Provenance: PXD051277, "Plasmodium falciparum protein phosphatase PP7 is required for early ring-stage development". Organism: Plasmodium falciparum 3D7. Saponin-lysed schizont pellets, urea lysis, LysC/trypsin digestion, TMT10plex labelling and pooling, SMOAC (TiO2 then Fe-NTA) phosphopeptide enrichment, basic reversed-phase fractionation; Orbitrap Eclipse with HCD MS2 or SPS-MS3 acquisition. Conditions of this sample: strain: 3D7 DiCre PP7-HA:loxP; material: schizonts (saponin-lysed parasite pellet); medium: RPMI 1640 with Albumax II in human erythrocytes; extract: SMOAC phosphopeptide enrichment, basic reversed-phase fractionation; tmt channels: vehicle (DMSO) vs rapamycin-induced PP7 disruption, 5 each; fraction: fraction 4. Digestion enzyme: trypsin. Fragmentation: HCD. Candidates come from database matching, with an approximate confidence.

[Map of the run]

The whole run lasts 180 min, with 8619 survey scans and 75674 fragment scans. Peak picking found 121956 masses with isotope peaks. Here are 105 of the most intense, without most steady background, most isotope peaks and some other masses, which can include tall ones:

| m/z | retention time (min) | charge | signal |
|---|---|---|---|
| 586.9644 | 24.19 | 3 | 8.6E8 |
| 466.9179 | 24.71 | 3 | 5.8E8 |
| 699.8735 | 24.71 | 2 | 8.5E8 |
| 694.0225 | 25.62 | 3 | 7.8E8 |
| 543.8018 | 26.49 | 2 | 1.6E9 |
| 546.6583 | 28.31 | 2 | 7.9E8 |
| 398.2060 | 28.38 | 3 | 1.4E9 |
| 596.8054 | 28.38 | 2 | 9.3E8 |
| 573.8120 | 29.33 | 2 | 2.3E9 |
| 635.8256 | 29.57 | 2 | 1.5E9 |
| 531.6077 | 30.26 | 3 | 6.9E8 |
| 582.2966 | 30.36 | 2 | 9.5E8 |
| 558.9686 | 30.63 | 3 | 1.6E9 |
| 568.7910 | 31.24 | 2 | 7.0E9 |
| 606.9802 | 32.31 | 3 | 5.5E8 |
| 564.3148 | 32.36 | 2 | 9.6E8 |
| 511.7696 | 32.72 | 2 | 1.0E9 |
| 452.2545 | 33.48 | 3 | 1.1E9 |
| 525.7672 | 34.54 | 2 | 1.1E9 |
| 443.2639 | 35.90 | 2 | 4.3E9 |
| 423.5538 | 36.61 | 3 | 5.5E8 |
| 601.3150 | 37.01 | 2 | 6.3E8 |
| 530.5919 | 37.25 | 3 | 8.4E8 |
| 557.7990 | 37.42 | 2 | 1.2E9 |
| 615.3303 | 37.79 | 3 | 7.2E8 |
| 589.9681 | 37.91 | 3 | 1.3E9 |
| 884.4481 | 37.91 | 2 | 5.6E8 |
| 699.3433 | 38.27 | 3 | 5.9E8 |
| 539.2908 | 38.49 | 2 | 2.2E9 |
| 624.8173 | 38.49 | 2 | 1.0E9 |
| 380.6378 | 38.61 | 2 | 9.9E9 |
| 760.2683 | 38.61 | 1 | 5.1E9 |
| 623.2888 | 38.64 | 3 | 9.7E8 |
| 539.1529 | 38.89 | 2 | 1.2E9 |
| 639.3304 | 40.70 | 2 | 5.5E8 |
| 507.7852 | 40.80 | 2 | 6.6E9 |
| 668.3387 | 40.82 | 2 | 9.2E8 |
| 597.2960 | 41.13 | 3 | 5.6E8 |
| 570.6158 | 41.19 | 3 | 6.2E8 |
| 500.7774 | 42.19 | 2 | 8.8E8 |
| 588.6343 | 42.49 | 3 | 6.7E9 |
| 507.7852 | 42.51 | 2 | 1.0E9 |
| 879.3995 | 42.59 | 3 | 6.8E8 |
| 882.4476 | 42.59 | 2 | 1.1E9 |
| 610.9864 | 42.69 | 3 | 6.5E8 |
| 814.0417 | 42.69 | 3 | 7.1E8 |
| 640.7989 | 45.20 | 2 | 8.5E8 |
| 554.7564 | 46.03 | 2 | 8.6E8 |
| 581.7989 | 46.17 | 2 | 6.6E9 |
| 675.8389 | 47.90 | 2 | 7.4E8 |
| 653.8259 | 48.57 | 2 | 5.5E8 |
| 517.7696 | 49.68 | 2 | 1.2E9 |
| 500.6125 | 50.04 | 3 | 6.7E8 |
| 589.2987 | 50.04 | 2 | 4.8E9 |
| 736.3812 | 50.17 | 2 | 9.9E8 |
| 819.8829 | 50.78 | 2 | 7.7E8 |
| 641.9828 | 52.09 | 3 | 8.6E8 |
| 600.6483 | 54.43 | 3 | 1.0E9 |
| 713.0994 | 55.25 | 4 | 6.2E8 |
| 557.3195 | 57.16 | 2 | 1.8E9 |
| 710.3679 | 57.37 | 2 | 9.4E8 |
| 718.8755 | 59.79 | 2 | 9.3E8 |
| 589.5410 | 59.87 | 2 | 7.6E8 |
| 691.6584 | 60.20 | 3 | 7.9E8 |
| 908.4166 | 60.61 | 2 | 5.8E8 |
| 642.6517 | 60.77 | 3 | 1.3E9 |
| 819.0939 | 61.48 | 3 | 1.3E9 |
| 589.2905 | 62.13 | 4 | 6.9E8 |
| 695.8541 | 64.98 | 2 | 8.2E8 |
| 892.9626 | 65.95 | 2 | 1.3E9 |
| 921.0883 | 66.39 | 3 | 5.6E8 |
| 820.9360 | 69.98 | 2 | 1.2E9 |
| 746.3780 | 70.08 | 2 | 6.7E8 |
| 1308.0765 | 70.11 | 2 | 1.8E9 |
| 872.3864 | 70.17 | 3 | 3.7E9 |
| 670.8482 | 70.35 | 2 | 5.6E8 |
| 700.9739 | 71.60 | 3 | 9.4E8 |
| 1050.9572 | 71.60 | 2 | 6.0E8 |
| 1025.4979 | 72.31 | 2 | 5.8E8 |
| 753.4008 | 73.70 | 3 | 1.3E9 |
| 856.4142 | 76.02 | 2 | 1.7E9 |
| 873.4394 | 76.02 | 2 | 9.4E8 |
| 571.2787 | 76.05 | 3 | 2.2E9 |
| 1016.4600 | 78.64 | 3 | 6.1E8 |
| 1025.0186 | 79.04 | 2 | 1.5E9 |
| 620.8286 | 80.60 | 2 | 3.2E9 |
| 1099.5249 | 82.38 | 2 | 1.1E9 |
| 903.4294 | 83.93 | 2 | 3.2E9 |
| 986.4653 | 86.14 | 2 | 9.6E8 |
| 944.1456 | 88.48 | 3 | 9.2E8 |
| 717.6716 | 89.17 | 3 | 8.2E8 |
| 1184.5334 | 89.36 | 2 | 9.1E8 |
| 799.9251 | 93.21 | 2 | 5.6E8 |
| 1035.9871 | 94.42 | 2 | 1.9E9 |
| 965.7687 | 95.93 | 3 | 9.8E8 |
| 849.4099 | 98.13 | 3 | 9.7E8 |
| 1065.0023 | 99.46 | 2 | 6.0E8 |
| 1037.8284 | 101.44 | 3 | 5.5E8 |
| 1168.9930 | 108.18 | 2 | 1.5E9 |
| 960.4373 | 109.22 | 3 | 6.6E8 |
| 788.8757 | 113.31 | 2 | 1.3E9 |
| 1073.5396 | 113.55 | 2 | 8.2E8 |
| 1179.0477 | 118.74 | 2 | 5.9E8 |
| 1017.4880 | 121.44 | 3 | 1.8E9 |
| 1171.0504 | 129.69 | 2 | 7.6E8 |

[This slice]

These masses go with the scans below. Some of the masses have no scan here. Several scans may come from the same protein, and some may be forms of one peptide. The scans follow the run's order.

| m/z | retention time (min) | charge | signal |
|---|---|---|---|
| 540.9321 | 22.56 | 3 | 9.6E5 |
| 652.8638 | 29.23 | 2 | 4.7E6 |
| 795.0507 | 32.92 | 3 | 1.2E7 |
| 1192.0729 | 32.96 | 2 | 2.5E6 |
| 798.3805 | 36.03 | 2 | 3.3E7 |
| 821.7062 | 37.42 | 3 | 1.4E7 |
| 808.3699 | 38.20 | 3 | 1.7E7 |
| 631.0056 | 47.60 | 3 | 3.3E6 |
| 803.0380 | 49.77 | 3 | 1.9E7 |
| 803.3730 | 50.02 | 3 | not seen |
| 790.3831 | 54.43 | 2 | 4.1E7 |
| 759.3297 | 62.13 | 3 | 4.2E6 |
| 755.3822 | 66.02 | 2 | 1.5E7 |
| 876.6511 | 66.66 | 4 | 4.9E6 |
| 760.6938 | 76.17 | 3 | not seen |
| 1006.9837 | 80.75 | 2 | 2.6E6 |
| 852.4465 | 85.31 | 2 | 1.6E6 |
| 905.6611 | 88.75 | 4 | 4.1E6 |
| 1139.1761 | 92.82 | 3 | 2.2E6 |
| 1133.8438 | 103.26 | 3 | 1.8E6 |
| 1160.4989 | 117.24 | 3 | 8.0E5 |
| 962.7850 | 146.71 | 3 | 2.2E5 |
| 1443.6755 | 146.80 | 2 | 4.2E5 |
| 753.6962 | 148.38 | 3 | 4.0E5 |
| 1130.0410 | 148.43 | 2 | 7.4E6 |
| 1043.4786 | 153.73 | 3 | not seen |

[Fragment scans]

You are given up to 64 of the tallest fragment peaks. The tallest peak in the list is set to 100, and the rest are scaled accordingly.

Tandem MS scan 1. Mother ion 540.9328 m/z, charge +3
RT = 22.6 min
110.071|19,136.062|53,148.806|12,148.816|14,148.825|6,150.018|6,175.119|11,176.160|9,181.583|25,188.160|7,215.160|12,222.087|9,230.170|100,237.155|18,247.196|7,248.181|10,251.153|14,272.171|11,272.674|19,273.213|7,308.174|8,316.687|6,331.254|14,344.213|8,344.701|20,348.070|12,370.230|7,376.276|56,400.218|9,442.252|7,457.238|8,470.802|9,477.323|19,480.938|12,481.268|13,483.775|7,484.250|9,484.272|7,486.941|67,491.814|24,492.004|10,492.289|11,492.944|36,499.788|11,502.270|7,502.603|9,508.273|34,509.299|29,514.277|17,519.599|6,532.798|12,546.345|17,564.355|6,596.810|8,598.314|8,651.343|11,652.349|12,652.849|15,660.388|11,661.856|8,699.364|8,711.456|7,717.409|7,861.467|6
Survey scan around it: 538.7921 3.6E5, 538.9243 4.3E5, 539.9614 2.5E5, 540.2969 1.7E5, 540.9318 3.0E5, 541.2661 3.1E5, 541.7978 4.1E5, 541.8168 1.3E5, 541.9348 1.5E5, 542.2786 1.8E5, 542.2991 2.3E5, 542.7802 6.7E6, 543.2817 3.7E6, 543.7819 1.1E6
Potential peptides: {"(tmt)-RDNTM(ox)NS(ph)TK(tmt)": "60%", "(tmt)-RDNT(ph)M(ox)NSTK(tmt)": "20%"}
Same sequence; the site is what is uncertain.
Protein: Serine/threonine protein kinase, putative (PF3D7_1145200, Q8IHR5), if the peptide is right
Peak identities for the leading candidate: 230.170 whole tag, 251.153 b2^2, 308.174 b3^2, 376.276 y1, 477.323 y2, 484.272 b2-17, 508.273 precursor-98^3, 519.599 precursor-64^3, 546.345 y3-98, 598.314 b3-17, 660.388 y4-98, 699.364 b4-17

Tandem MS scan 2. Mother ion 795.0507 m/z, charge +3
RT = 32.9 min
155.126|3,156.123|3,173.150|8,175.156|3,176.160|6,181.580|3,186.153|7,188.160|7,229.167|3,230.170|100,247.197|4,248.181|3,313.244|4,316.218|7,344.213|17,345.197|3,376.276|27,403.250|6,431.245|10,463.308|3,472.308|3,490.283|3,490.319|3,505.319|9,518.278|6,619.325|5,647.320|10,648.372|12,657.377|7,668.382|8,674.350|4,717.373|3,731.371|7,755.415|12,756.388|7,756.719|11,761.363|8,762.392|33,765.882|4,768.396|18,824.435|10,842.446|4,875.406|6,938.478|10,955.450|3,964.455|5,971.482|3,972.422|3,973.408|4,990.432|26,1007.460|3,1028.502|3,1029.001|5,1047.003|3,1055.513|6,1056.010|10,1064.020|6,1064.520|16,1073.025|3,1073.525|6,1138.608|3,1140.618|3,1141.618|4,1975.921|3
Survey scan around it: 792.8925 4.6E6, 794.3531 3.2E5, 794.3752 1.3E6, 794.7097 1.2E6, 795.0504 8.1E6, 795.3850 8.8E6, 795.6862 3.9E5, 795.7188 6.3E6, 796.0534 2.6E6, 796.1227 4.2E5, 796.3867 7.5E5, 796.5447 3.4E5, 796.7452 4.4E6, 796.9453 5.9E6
Potential peptides: {"(tmt)-NSSENNDK(tmt)NS(ph)SYEK(tmt)": "98%"}
Protein: Nucleoporin NUP205, putative (PF3D7_1364200, A0A5K1K9A0)
Peak identities: 230.170 whole tag, 316.218 a1, 344.213 b1, 376.276 y1, 403.250 a2, 431.245 b2, 472.308 int(K(tmt)N), 490.283 a3, 505.319 y2, 518.278 b3, 619.325 a4, 647.320 b4, 648.372 y7-98^2, 668.382 y3, 674.350 b8^2, 731.371 b9^2, 755.415 y4, 761.363 b5, 762.392 precursor-98^3, 765.882 b10-98^2, 824.435 y5-98, 875.406 b6, 938.478 y6-98, 955.450 b13-98^2, 971.482 y13-98^2, 972.422 b7-18, 973.408 b7-17, 990.432 b7

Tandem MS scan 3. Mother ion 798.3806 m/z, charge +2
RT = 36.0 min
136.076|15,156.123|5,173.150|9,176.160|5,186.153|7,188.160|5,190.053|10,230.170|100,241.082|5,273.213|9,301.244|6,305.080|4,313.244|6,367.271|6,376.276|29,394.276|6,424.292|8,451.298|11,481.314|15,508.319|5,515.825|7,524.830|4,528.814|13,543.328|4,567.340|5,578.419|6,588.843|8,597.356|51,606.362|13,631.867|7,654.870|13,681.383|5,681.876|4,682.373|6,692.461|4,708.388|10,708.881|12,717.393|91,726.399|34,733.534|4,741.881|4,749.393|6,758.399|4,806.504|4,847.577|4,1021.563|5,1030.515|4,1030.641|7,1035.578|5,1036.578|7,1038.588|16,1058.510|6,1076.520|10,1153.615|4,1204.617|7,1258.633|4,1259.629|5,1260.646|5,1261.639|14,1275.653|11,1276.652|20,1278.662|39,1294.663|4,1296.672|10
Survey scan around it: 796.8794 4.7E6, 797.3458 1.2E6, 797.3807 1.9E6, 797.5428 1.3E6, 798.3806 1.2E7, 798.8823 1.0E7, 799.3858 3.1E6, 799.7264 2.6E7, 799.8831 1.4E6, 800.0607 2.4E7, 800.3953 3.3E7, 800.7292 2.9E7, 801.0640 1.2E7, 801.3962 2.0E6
Potential peptides: {"(ac)-M(ox)DYS(ph)NNK(tmt)K(tmt)": "99%"}
Protein: Serine/threonine protein kinase, putative (PF3D7_1145200, Q8IHR5)
Peak identities: 136.076 immonium Y, 190.053 b1, 230.170 whole tag, 241.082 b2-64, 305.080 b2, 376.276 y1, 481.314 y4^2, 515.825 y5-98^2, 597.356 y6-98^2, 654.870 y7-98^2, 733.534 y2, 749.393 precursor-98^2, 847.577 y3, 1030.641 y5-98

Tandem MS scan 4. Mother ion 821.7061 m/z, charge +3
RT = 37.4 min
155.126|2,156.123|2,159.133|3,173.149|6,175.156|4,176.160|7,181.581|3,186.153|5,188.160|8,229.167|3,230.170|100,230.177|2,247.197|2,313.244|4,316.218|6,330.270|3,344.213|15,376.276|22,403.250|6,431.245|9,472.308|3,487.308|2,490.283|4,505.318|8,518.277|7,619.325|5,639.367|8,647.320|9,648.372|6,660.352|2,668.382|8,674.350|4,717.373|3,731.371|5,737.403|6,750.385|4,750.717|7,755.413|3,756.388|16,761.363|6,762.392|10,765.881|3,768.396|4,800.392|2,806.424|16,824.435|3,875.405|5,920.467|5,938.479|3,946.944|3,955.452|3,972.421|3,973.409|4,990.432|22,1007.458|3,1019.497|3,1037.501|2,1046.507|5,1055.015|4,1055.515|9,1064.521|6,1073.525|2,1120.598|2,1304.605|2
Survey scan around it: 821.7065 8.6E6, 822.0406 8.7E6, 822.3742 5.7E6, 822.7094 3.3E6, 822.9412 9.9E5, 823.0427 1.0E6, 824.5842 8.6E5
Against scan 2, this peptide measures about 79.97 Da heavier. The peaks in common include scan 2's b5, b6, b7, b8^2, b9^2, y1, y2 and y3.
Potential peptides: {"(tmt)-NSSENNDK(tmt)NS(ph)S(ph)YEK(tmt)": "99%"}
Protein: Nucleoporin NUP205, putative (PF3D7_1364200, A0A5K1K9A0)
Peak identities: 230.170 whole tag, 316.218 a1, 344.213 b1, 376.276 y1, 403.250 a2, 431.245 b2, 487.308 y2-18, 490.283 a3, 505.318 y2, 518.277 b3, 619.325 a4, 647.320 b4, 668.382 y3, 674.350 b8^2, 731.371 b9^2, 737.403 y4-98, 761.363 b5, 765.881 b10-98^2, 875.405 b6, 972.421 b7-18, 990.432 b7

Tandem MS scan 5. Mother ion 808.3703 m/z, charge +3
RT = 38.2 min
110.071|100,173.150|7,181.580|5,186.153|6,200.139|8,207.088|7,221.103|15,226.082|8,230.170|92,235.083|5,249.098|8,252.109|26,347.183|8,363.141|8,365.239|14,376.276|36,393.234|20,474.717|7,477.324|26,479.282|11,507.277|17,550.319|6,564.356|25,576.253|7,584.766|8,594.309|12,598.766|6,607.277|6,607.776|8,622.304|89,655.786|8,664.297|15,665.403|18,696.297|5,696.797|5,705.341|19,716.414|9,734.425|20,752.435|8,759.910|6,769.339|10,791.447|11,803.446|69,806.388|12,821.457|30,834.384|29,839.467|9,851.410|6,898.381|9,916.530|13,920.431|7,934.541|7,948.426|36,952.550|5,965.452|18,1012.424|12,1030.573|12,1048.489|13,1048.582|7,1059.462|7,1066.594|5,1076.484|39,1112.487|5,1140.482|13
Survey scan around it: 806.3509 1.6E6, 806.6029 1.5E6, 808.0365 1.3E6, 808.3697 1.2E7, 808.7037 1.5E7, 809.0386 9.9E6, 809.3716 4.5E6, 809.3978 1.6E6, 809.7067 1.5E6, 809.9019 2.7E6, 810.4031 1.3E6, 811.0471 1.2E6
Potential peptides: {"(tmt)-YNDM(ox)ENQHNLS(ph)STSTK(tmt)": "75%", "(tmt)-YNDM(ox)ENQHNLSS(ph)TSTK(tmt)": "20%"}
Same sequence; the site is what is uncertain.
Protein: Serine/threonine protein kinase, putative (PF3D7_1145200, Q8IHR5)
Peak identities for the leading candidate: 110.071 immonium H, 230.170 whole tag, 252.109 int(HN), 365.239 a1, 376.276 y1, 393.234 b1, 477.324 y2, 479.282 a2, 507.277 b2, 564.356 y3, 594.309 a3, 622.304 b3, 665.403 y4, 696.297 b9^2, 696.797 b9^2 13C, 705.341 b4-64, 734.425 y5-18, 752.435 y5, 769.339 b4, 821.457 y6-98, 834.384 b5-64, 898.381 b5, 934.541 y7-98, 948.426 b6-64, 1012.424 b6, 1048.582 y8-98, 1076.484 b7-64, 1112.487 a7, 1140.482 b7

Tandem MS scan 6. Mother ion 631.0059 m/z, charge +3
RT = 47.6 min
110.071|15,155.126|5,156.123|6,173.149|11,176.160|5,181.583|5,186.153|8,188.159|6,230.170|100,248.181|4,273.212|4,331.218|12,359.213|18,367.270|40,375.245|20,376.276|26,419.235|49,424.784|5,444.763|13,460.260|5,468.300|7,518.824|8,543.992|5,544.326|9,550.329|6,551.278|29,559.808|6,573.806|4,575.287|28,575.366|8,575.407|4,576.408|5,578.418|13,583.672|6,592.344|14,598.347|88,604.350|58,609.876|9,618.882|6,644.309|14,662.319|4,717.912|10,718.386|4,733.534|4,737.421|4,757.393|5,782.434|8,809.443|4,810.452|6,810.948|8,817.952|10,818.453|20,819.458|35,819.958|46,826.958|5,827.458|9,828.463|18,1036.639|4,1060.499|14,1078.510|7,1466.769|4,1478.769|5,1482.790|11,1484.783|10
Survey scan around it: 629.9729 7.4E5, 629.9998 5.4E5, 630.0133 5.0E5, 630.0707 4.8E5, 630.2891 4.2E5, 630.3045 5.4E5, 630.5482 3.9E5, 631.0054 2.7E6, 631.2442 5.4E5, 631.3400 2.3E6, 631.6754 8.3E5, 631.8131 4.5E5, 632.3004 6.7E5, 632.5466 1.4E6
Potential peptides: {"(tmt)-ETDS(ph)LTSDK(tmt)K(tmt)": "98%"}
Protein: Serine/threonine protein kinase, putative (PF3D7_1145200, Q8IHR5)
Peak identities: 230.170 whole tag, 331.218 a1, 359.213 b1, 367.270 y2^2, 376.276 y1, 424.784 y3^2, 460.260 b2, 468.300 y4^2, 518.824 y5^2, 575.287 b3, 575.366 y6^2, 598.347 precursor-98^3, 609.876 y7-98^2, 644.309 b4-98, 717.912 y9-98^2, 733.534 y2, 757.393 b5-98, 1036.639 y5, 1060.499 b8-98

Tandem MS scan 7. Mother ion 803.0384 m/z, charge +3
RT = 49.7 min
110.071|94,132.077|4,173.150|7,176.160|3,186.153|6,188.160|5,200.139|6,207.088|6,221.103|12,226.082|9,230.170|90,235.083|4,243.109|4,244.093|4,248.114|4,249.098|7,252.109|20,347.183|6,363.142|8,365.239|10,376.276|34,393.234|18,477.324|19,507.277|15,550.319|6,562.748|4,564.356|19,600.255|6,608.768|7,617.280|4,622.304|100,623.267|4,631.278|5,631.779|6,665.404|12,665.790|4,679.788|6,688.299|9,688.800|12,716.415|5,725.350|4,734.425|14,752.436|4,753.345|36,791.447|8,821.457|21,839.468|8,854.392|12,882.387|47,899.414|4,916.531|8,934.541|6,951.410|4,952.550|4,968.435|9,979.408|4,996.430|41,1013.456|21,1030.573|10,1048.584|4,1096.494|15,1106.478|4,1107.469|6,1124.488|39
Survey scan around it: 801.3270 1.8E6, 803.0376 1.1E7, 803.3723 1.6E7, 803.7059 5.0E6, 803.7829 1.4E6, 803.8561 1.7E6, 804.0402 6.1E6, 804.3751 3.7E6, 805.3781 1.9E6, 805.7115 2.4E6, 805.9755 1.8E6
Potential peptides: {"(tmt)-YNDMENQHNLS(ph)STSTK(tmt)": "80%", "(tmt)-YNDMENQHNLSS(ph)TSTK(tmt)": "15%"}
Same sequence; the site is what is uncertain.
Protein: Serine/threonine protein kinase, putative (PF3D7_1145200, Q8IHR5)
Peak identities for the leading candidate: 110.071 immonium H, 226.082 int(EN-18), 230.170 whole tag, 243.109 int(NQ), 244.093 int(EN), 252.109 int(HN), 365.239 a1, 376.276 y1, 393.234 b1, 477.324 y2, 507.277 b2, 564.356 y3, 622.304 b3, 631.278 b8^2, 631.779 b8^2 13C, 665.404 y4, 679.788 b9-17^2, 688.299 b9^2, 688.800 b9^2 13C, 725.350 a4, 734.425 y5-18, 752.436 y5, 753.345 b4, 821.457 y6-98, 854.392 a5, 882.387 b5, 934.541 y7-98, 968.435 a6, 979.408 b6-17, 996.430 b6, 1048.584 y8-98, 1096.494 a7, 1106.478 b7-18, 1107.469 b7-17, 1124.488 b7

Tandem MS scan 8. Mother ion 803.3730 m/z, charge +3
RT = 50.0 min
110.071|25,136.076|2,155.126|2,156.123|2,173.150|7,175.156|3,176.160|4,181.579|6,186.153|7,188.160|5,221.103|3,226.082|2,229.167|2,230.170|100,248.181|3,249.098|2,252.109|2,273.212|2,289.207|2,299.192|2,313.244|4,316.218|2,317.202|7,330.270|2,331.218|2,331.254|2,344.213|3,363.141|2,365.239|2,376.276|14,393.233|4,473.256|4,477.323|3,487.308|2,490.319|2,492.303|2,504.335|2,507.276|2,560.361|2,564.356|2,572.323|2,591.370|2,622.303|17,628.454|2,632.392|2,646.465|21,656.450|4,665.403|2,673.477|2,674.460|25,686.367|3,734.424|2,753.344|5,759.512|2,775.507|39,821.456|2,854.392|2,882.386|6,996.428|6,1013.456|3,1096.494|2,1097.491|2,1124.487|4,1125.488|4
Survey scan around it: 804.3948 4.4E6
Potential peptides: {"(tmt)-YNDMENQHNLSS(ph)TSTK(tmt) selected as M+1": "60%", "(tmt)-YNDMENQHNLS(ph)STSTK(tmt) selected as M+1": "35%"}
Same sequence; the site is what is uncertain.
Protein: Serine/threonine protein kinase, putative (PF3D7_1145200, Q8IHR5)
Peak identities for the leading candidate: 110.071 immonium H, 136.076 immonium Y, 230.170 whole tag, 365.239 a1, 376.276 y1, 393.233 b1, 477.323 y2, 507.276 b2, 564.356 y3, 622.303 b3, 665.403 y4, 734.424 y5-98, 753.344 b4, 821.456 y6-98, 854.392 a5, 882.386 b5, 996.428 b6, 1096.494 a7, 1097.491 a7 13C, 1124.487 b7, 1125.488 b7 13C

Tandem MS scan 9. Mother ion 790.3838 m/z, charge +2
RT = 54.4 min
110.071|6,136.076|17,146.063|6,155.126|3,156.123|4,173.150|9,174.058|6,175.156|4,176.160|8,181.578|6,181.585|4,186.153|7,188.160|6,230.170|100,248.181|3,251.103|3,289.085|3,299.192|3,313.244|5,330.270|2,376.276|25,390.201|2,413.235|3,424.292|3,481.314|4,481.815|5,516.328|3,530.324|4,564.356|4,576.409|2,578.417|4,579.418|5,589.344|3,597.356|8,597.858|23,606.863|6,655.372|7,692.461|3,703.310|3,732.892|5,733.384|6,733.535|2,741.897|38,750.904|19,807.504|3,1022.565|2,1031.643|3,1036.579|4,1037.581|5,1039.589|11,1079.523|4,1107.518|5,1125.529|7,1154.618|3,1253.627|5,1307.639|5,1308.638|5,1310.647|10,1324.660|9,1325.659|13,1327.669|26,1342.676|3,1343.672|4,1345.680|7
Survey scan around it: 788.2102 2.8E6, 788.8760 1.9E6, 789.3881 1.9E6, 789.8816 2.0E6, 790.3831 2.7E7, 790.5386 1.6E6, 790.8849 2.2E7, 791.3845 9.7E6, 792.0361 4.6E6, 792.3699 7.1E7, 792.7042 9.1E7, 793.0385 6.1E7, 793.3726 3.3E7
Relative to scan 3, the neutral mass is about 15.99 Da lighter. Recurring here: that scan's y1, y2 and y4^2. Moved by the same mass: scan 3's b1 to 174.058, b2 to 289.085.
Potential peptides: {"(ac)-MDYS(ph)NNK(tmt)K(tmt)": "85%"}
Protein: Serine/threonine protein kinase, putative (PF3D7_1145200, Q8IHR5)
Peak identities: 136.076 immonium Y, 146.063 a1, 174.058 b1, 230.170 whole tag, 289.085 b2, 376.276 y1, 481.314 y4^2, 481.815 y4^2 13C, 597.356 y6-98^2, 733.535 y2

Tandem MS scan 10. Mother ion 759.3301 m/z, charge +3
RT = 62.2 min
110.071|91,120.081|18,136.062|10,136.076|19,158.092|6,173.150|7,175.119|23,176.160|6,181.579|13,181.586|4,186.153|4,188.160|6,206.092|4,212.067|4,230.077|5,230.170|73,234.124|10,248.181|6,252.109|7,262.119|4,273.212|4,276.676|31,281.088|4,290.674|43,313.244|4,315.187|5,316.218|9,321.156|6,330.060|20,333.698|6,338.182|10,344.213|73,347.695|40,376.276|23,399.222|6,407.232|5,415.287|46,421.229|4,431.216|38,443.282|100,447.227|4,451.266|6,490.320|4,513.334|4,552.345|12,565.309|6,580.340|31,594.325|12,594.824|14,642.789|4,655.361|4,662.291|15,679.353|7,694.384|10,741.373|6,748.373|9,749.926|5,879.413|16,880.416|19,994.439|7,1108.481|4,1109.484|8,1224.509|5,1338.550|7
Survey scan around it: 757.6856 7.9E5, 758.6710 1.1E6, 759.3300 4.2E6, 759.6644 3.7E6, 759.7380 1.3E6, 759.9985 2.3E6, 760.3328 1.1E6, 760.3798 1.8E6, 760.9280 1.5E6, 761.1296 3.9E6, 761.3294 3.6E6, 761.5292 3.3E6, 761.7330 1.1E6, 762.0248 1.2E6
Potential peptides: {"(tmt)-NVHNFNDNDMS(ph)NNLYR": "99%"}
Protein: Serine/threonine protein kinase, putative (PF3D7_1145200, Q8IHR5)
Peak identities: 110.071 immonium H, 120.081 immonium F, 136.076 immonium Y, 158.092 y1-17, 175.119 y1, 230.077 int(ND), 230.170 whole tag, 234.124 int(NF-28), 252.109 int(HN), 262.119 int(NF), 290.674 b3^2, 316.218 a1, 321.156 y2-17, 338.182 y2, 344.213 b1, 347.695 b4^2, 415.287 a2, 421.229 b5^2, 443.282 b2, 451.266 y3, 552.345 a3, 565.309 y4, 580.340 b3, 679.353 y5, 694.384 b4, 748.373 y6-98, 879.413 y7-98, 994.439 y8-98, 1108.481 y9-98

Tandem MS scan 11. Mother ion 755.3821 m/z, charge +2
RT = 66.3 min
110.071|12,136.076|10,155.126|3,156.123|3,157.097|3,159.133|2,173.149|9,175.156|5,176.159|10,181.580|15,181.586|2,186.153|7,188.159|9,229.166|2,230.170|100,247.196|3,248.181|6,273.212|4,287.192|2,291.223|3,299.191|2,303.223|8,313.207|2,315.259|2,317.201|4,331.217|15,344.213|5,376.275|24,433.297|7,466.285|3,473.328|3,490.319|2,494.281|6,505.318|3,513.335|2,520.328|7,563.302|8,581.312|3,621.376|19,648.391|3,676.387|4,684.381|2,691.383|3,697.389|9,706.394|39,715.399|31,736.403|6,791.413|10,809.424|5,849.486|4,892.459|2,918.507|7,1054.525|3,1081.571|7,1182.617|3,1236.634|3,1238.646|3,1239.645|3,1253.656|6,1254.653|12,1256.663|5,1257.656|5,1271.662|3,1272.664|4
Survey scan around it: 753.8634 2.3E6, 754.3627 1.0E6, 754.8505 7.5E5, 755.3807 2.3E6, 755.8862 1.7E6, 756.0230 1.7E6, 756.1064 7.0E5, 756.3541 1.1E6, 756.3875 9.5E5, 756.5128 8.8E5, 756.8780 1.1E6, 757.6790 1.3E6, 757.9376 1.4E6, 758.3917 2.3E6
Potential peptides: {"(tmt)-TYS(ph)LDTSGK(tmt)": "99%"}
Protein: Nucleoporin NUP205, putative (PF3D7_1364200, A0A5K1K9A0)
Peak identities: 136.076 immonium Y, 230.170 whole tag, 303.223 a1, 331.217 b1, 376.275 y1, 433.297 y2, 466.285 a2, 494.281 b2, 520.328 y3, 563.302 b3-98, 621.376 y4, 676.387 b4-98, 706.394 precursor-98^2, 736.403 y5, 791.413 b5-98, 849.486 y6, 892.459 b6-98, 918.507 y7-98, 1081.571 y8-98

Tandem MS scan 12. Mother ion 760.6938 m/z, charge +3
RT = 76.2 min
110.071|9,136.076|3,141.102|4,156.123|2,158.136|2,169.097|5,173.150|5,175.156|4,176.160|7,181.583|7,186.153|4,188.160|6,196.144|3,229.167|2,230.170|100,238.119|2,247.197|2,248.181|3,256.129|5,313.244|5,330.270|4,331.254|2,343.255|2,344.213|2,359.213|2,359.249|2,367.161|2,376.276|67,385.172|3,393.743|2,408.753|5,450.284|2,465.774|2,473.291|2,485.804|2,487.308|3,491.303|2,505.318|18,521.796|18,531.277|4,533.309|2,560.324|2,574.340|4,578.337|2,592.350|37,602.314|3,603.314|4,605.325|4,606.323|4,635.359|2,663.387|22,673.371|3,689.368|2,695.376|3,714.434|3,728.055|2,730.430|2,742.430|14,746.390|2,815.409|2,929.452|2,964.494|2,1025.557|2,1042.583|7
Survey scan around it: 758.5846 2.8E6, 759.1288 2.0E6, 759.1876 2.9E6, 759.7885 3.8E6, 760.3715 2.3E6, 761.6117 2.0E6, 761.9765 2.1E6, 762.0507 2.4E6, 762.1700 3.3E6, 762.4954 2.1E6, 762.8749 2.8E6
Potential peptides: {"(tmt)-LRNNSLDINS(ph)GES(ph)DK(tmt)": "99%"}
Protein: Nucleoporin NUP205, putative (PF3D7_1364200, A0A5K1K9A0)
Peak identities: 230.170 whole tag, 343.255 b1, 359.249 y1-17, 376.276 y1, 385.172 y4-18^2, 473.291 y2-18, 491.303 y2, 521.796 b7^2, 560.324 y3-98, 578.337 b8^2, 635.359 b9^2, 689.368 y4-98, 746.390 y5-98, 1025.557 b7-17, 1042.583 b7

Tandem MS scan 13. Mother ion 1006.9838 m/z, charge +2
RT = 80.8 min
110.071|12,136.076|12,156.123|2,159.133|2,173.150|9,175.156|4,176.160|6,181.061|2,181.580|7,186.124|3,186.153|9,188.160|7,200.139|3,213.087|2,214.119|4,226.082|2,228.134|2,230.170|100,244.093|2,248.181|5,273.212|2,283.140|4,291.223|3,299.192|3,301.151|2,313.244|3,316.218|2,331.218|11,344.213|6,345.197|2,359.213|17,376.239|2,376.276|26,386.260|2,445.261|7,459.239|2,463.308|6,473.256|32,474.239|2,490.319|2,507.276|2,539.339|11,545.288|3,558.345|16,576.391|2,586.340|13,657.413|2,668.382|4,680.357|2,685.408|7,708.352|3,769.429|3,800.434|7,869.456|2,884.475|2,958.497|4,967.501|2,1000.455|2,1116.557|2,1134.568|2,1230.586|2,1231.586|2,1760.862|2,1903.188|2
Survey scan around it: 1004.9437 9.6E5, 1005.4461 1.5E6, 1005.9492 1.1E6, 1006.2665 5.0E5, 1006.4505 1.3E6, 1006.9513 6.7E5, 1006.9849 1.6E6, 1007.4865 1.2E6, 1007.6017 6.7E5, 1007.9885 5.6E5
Potential peptides: {"(tmt)-ENIVDS(ph)YNTEYK(tmt)": "95%"}
Protein: Serine/threonine protein kinase, putative (PF3D7_1145200, Q8IHR5)
Peak identities: 136.076 immonium Y, 230.170 whole tag, 331.218 a1, 359.213 b1, 376.276 y1, 445.261 a2, 473.256 b2, 539.339 y2, 558.345 a3, 586.340 b3, 657.413 a4, 668.382 y3, 685.408 b4, 769.429 y4, 800.434 b5, 869.456 b6-98, 1230.586 y8-98, 1231.586 y8-98 13C

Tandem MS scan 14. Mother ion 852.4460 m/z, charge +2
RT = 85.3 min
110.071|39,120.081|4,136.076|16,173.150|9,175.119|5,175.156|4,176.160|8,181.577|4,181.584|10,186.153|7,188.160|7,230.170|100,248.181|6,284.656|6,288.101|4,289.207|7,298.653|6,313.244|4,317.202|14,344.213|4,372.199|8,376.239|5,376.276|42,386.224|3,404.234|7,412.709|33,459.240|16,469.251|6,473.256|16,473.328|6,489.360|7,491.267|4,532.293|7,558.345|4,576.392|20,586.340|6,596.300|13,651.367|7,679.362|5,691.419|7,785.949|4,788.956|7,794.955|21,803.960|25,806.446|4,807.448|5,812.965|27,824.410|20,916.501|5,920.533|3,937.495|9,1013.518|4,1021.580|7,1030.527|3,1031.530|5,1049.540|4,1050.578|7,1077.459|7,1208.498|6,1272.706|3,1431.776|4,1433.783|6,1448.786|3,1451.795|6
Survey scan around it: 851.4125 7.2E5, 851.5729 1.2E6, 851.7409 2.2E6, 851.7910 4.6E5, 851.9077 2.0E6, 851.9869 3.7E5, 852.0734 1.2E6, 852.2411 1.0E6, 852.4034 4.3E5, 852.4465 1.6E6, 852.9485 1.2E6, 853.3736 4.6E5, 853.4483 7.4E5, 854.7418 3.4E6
Potential peptides: {"(tmt)-SSSIT(ph)LDDSIK(tmt)": "80%", "(tmt)-SSS(ph)ITLDDSIK(tmt)": "15%"}
Same sequence; the site is what is uncertain.
Protein: Serine/threonine protein kinase, putative (PF3D7_1145200, Q8IHR5)
Peak identities for the leading candidate: 230.170 whole tag, 289.207 a1, 317.202 b1, 376.239 a2, 376.276 y1, 386.224 b2-18, 404.234 b2, 473.256 b3-18, 489.360 y2, 491.267 b3, 576.392 y3, 586.340 b4-18, 691.419 y4, 806.446 y5, 1030.527 b8-98

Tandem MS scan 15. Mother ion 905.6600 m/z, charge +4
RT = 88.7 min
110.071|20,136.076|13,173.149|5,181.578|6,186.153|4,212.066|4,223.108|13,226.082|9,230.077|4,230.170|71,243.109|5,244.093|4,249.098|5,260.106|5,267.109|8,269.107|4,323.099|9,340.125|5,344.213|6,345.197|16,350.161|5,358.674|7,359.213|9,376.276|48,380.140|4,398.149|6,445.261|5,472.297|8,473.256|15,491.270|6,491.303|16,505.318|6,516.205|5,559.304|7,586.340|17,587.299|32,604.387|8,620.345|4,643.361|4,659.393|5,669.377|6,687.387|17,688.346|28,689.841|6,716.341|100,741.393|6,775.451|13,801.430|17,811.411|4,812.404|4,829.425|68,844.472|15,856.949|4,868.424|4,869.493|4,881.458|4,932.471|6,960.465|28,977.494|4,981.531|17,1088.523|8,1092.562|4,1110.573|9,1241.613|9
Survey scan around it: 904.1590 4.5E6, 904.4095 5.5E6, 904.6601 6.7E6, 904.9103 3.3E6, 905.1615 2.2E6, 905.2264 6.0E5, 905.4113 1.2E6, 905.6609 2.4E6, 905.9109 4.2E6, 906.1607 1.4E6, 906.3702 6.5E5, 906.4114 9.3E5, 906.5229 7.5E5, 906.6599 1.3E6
Potential peptides: {"(tmt)-DQNELMQNNQDLDNIEHMEHS(ph)GNIDK(tmt)": "99%"}
Protein: Serine/threonine protein kinase, putative (PF3D7_1145200, Q8IHR5)
Peak identities: 110.071 immonium H, 226.082 int(NE-18), 230.077 int(DN), 230.170 whole tag, 243.109 int(QN), 244.093 int(NE), 249.098 int(EH-18), 260.106 int(MQ), 267.109 int(EH), 269.107 int(HM), 345.197 b1, 376.276 y1, 380.140 int(EHM-18), 398.149 int(EHM), 445.261 a2, 473.256 b2, 491.270 y7-98^2, 491.303 y2, 559.304 a3, 587.299 b3, 604.387 y3, 688.346 a4, 689.841 y10-98^2, 716.341 b4, 775.451 y5, 801.430 a5, 811.411 b5-18, 812.404 b5-17, 829.425 b5, 844.472 y6-98, 932.471 a6, 960.465 b6, 981.531 y7-98, 1088.523 b7, 1110.573 y8-98, 1241.613 y9-98

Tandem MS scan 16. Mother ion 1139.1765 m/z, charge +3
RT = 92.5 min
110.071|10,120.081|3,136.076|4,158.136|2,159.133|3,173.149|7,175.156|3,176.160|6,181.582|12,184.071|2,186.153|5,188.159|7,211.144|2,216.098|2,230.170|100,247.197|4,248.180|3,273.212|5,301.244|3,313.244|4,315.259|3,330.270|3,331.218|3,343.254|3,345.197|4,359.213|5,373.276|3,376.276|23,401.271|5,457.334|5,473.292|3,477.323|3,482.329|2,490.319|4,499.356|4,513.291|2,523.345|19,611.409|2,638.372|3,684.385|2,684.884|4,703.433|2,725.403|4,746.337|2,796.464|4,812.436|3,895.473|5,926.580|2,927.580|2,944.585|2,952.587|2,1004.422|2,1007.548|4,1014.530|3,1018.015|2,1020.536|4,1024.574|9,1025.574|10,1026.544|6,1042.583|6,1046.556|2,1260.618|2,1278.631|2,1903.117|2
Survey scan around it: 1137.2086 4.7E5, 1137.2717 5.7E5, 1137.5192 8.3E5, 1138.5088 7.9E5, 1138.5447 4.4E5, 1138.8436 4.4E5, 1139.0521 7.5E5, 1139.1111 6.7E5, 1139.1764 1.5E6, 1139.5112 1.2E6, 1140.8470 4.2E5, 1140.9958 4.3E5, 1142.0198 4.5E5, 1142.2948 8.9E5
Potential peptides: {"(tmt)-LRNNS(ph)LDINS(ph)GES(ph)DK(tmt)DM(ox)SSDFK(tmt)": "45%", "(tmt)-LRNNSLDINS(ph)GES(ph)DK(tmt)DM(ox)S(ph)SDFK(tmt)": "30%"}
Same sequence; the site is what is uncertain.
Protein: Nucleoporin NUP205, putative (PF3D7_1364200, A0A5K1K9A0), if the peptide is right
Peak identities for the leading candidate: 120.081 immonium F, 230.170 whole tag, 315.259 a1, 343.254 b1, 376.276 y1, 482.329 b2-17, 499.356 b2, 523.345 y2, 638.372 y3, 725.403 y4, 796.464 b5-98, 812.436 y5, 895.473 y6-64, 1024.574 b7-98, 1025.574 b7-98 13C

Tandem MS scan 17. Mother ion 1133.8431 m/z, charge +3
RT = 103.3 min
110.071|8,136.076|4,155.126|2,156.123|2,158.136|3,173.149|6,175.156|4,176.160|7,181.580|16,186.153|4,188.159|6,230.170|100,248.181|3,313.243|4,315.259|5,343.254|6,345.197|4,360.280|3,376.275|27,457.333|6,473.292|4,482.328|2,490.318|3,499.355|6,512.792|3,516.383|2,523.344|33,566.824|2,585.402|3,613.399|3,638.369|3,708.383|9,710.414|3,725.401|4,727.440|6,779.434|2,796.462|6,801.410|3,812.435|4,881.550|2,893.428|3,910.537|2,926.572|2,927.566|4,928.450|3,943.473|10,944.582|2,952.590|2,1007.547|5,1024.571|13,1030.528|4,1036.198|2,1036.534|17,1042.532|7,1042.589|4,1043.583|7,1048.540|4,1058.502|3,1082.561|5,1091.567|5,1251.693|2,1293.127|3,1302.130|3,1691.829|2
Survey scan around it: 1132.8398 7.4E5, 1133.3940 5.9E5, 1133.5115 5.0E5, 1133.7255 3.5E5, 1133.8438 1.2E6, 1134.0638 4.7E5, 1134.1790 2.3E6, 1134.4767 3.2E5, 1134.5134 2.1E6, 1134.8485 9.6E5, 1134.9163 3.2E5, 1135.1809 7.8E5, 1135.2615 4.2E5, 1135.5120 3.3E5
Potential peptides: {"(tmt)-LRNNS(ph)LDINS(ph)GES(ph)DK(tmt)DMSSDFK(tmt)": "99%"}
Protein: Nucleoporin NUP205, putative (PF3D7_1364200, A0A5K1K9A0)
Peak identities: 230.170 whole tag, 315.259 a1, 343.254 b1, 376.275 y1, 482.328 b2-17, 499.355 b2, 512.792 b7-98^2, 523.344 y2, 585.402 a3, 613.399 b3, 638.369 y3, 708.383 y8^2, 710.414 b4-17, 725.401 y4, 727.440 b4, 796.462 b5-98, 812.435 y5, 943.473 y6, 1024.571 b7-98, 1058.502 y7, 1251.693 b9-98

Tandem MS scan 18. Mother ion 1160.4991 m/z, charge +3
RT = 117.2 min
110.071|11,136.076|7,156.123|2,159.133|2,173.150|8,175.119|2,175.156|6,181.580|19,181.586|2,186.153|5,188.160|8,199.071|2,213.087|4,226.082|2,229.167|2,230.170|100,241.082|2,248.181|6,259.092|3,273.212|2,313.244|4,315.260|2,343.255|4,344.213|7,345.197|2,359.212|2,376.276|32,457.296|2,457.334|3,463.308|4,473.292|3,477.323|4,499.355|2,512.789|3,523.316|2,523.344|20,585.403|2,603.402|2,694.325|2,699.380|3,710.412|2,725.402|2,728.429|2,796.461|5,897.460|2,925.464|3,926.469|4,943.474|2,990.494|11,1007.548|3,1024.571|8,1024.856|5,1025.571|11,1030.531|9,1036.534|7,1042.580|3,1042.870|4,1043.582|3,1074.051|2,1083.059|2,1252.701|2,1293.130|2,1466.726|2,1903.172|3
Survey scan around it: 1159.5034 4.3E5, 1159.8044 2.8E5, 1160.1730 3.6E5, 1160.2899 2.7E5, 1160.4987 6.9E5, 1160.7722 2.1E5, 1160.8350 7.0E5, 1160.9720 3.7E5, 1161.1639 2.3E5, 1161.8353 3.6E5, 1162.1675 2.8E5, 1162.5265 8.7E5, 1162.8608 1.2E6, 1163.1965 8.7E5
Relative to scan 17, this peptide measures about 79.97 Da heavier. Recurring here: scan 17's b1, b2, y1, y2 and y4.
Potential peptides: {"(tmt)-LRNNS(ph)LDINS(ph)GES(ph)DK(tmt)DMS(ph)SDFK(tmt)": "85%"}
Protein: Nucleoporin NUP205, putative (PF3D7_1364200, A0A5K1K9A0)
Peak identities: 230.170 whole tag, 315.260 a1, 343.255 b1, 376.276 y1, 499.355 b2, 512.789 b7-98^2, 523.344 y2, 585.403 a3, 699.380 y8-98^2, 710.412 b4-17, 725.402 y4, 796.461 b5-98, 925.464 y6-98, 990.494 b6-17, 1024.571 b7-98

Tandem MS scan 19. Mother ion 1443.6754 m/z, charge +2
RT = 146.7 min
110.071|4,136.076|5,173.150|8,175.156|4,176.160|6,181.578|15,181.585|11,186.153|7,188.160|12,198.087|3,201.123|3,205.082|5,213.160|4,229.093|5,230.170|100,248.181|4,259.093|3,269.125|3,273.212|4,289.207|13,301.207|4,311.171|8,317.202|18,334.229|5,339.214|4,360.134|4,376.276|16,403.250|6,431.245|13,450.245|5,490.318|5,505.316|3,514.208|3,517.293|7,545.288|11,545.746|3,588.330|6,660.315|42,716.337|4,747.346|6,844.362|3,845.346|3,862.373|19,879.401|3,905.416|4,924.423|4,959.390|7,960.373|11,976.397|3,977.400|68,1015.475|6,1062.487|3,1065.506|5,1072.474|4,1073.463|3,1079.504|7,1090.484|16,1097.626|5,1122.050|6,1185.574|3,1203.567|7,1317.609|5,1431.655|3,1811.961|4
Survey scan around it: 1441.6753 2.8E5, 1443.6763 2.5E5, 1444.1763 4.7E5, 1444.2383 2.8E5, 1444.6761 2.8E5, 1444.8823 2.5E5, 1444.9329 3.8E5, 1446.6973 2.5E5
Potential peptides: {"(tmt)-SNNDSDDILNNMERLS(ph)QIVITGE": "99%"}
Protein: Nucleoporin NUP205, putative (PF3D7_1364200, A0A5K1K9A0)
Peak identities: 205.082 y2, 213.160 int(IV), 229.093 int(NN), 230.170 whole tag, 289.207 a1, 317.202 b1, 360.134 int(NNM), 403.250 a2, 431.245 b2, 517.293 a3, 545.288 b3, 660.315 b4, 747.346 b5, 844.362 b6-18, 845.346 b6-17, 862.373 b6, 924.423 b14^2, 959.390 b7-18, 960.373 b7-17, 977.400 b7, 1015.475 b16-98^2, 1062.487 a8, 1072.474 b8-18, 1073.463 b8-17, 1079.504 b17-98^2, 1090.484 b8, 1097.626 y10-98, 1203.567 b9, 1317.609 b10, 1431.655 b11, 1811.961 y16-98

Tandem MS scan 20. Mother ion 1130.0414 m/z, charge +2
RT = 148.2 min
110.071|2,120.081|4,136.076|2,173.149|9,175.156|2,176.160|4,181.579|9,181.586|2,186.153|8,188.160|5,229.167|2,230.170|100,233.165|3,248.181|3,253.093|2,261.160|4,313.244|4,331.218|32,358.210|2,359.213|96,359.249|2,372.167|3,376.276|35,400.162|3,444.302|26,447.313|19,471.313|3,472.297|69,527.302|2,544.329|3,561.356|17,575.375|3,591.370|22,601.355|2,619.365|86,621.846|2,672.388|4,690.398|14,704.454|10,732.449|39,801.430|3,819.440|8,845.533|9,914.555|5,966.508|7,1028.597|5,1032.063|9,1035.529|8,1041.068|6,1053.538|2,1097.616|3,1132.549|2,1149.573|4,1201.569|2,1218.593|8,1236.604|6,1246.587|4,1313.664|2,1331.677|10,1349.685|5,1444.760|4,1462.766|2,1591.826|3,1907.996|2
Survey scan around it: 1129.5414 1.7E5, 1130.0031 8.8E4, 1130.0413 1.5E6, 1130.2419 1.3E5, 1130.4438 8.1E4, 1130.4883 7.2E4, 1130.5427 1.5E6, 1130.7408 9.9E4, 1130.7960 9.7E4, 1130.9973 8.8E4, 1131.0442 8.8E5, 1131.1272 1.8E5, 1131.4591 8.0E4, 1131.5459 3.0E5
Potential peptides: {"(tmt)-EIFIIS(ph)NS(ph)FEENAK(tmt)": "99%"}
Protein: Serine/threonine protein kinase, putative (PF3D7_1145200, Q8IHR5)
Peak identities: 120.081 immonium F, 230.170 whole tag, 233.165 int(IF-28), 261.160 int(IF), 331.218 a1, 359.213 b1, 359.249 y1-17, 376.276 y1, 444.302 a2, 447.313 y2, 472.297 b2, 544.329 y3-17, 561.356 y3, 591.370 a3, 601.355 b3-18, 619.365 b3, 672.388 y4-18, 690.398 y4, 704.454 a4, 732.449 b4, 801.430 y5-18, 819.440 y5, 845.533 b5, 914.555 b6-98, 966.508 y6, 1028.597 b7-98, 1035.529 y7-98, 1149.573 y8-98

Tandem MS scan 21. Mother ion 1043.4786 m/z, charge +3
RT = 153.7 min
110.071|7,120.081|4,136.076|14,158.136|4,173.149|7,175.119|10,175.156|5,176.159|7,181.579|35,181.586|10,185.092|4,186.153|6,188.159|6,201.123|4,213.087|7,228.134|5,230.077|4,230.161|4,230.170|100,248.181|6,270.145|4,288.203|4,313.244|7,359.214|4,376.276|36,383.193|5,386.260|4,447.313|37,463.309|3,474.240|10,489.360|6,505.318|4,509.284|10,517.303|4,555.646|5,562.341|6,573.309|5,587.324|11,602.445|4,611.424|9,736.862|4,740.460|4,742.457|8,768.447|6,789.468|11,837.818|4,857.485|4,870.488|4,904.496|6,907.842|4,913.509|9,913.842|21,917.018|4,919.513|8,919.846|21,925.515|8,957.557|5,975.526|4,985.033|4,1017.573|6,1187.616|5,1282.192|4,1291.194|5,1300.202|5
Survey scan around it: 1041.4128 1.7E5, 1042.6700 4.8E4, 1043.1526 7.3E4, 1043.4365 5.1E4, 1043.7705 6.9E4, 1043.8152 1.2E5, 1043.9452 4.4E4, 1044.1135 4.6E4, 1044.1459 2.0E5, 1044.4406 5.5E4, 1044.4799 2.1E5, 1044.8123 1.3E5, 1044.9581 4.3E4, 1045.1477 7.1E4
Potential peptides: {"(tmt)-K(tmt)EEGDSSNNS(ph)LY(ph)DDVDNILNIR": "15%", "(tmt)-K(tmt)EEGDS(ph)SNNSLY(ph)DDVDNILNIR": "10%", "(tmt)-K(tmt)EEGDSS(ph)NNSLY(ph)DDVDNILNIR": "10%", "(tmt)-K(tmt)EEGDS(ph)SNNS(ph)LYDDVDNILNIR": "5%"}
Same sequence; the site is what is uncertain.
Protein: Nucleoporin NUP205, putative (PF3D7_1364200, A0A5K1K9A0), if the peptide is right
Peak identities for the leading candidate: 136.076 immonium Y, 175.119 y1, 230.170 whole tag, 288.203 y2, 509.284 b5^2, 742.457 y6, 857.485 y7

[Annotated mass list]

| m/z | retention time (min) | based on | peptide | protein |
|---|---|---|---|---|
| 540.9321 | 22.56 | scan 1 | (tmt)-RDNTM(ox)NS(ph)TK(tmt) (uncertain) | Serine/threonine protein kinase, putative (Q8IHR5), if the peptide is right |
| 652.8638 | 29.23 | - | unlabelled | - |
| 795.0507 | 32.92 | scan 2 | (tmt)-NSSENNDK(tmt)NS(ph)SYEK(tmt) | Nucleoporin NUP205, putative (A0A5K1K9A0) |
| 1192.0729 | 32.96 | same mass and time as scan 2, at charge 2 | (tmt)-NSSENNDK(tmt)NS(ph)SYEK(tmt) | Nucleoporin NUP205, putative (A0A5K1K9A0) |
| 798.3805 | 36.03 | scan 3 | (ac)-M(ox)DYS(ph)NNK(tmt)K(tmt) | Serine/threonine protein kinase, putative (Q8IHR5) |
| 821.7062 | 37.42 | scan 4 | (tmt)-NSSENNDK(tmt)NS(ph)S(ph)YEK(tmt) | Nucleoporin NUP205, putative (A0A5K1K9A0) |
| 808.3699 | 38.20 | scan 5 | (tmt)-YNDM(ox)ENQHNLS(ph)STSTK(tmt) (site uncertain) | Serine/threonine protein kinase, putative (Q8IHR5) |
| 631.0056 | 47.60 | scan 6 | (tmt)-ETDS(ph)LTSDK(tmt)K(tmt) | Serine/threonine protein kinase, putative (Q8IHR5) |
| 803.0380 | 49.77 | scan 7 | (tmt)-YNDMENQHNLS(ph)STSTK(tmt) (site uncertain) | Serine/threonine protein kinase, putative (Q8IHR5) |
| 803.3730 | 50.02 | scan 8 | (tmt)-YNDMENQHNLSS(ph)TSTK(tmt) selected as M+1 (site uncertain) | Serine/threonine protein kinase, putative (Q8IHR5) |
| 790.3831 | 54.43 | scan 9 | (ac)-MDYS(ph)NNK(tmt)K(tmt) | Serine/threonine protein kinase, putative (Q8IHR5) |
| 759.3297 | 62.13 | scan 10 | (tmt)-NVHNFNDNDMS(ph)NNLYR | Serine/threonine protein kinase, putative (Q8IHR5) |
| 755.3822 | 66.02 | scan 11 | (tmt)-TYS(ph)LDTSGK(tmt) | Nucleoporin NUP205, putative (A0A5K1K9A0) |
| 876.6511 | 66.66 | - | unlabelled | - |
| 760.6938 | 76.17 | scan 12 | (tmt)-LRNNSLDINS(ph)GES(ph)DK(tmt) | Nucleoporin NUP205, putative (A0A5K1K9A0) |
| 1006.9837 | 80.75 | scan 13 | (tmt)-ENIVDS(ph)YNTEYK(tmt) | Serine/threonine protein kinase, putative (Q8IHR5) |
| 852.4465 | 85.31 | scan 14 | (tmt)-SSSIT(ph)LDDSIK(tmt) (site uncertain) | Serine/threonine protein kinase, putative (Q8IHR5) |
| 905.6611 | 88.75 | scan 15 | (tmt)-DQNELMQNNQDLDNIEHMEHS(ph)GNIDK(tmt) | Serine/threonine protein kinase, putative (Q8IHR5) |
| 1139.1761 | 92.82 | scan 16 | (tmt)-LRNNS(ph)LDINS(ph)GES(ph)DK(tmt)DM(ox)SSDFK(tmt) (only a guess) | Nucleoporin NUP205, putative (A0A5K1K9A0), if the peptide is right |
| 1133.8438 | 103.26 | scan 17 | (tmt)-LRNNS(ph)LDINS(ph)GES(ph)DK(tmt)DMSSDFK(tmt) | Nucleoporin NUP205, putative (A0A5K1K9A0) |
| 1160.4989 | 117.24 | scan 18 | (tmt)-LRNNS(ph)LDINS(ph)GES(ph)DK(tmt)DMS(ph)SDFK(tmt) | Nucleoporin NUP205, putative (A0A5K1K9A0) |
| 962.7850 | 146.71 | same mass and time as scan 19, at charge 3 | (tmt)-SNNDSDDILNNMERLS(ph)QIVITGE | Nucleoporin NUP205, putative (A0A5K1K9A0) |
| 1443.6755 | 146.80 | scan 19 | (tmt)-SNNDSDDILNNMERLS(ph)QIVITGE | Nucleoporin NUP205, putative (A0A5K1K9A0) |
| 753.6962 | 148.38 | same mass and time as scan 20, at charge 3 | (tmt)-EIFIIS(ph)NS(ph)FEENAK(tmt) | Serine/threonine protein kinase, putative (Q8IHR5) |
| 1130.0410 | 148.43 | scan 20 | (tmt)-EIFIIS(ph)NS(ph)FEENAK(tmt) | Serine/threonine protein kinase, putative (Q8IHR5) |
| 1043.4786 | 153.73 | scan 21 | (tmt)-K(tmt)EEGDSSNNS(ph)LY(ph)DDVDNILNIR (only a guess) | Nucleoporin NUP205, putative (A0A5K1K9A0), if the peptide is right |

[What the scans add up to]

- Scans 2, 4, 11, 12, 17, 18 and 19: 5 peptides of Nucleoporin NUP205, putative (PF3D7_1364200, A0A5K1K9A0). These scans cover residues 109-130, 211-224, 443-465 and 512-520 of its 1813 residues. Scans 16 and 21 may belong here too.
- Scans 3, 5, 6, 7, 8, 9, 10, 13, 14, 15 and 20: 8 peptides of Serine/threonine protein kinase, putative (PF3D7_1145200, Q8IHR5). These scans cover residues 1-8, 447-462, 533-558, 766-779, 1490-1499, 1800-1815, 1899-1909 and 1935-1946 of its 2015 residues. Scan 1 may belong here too.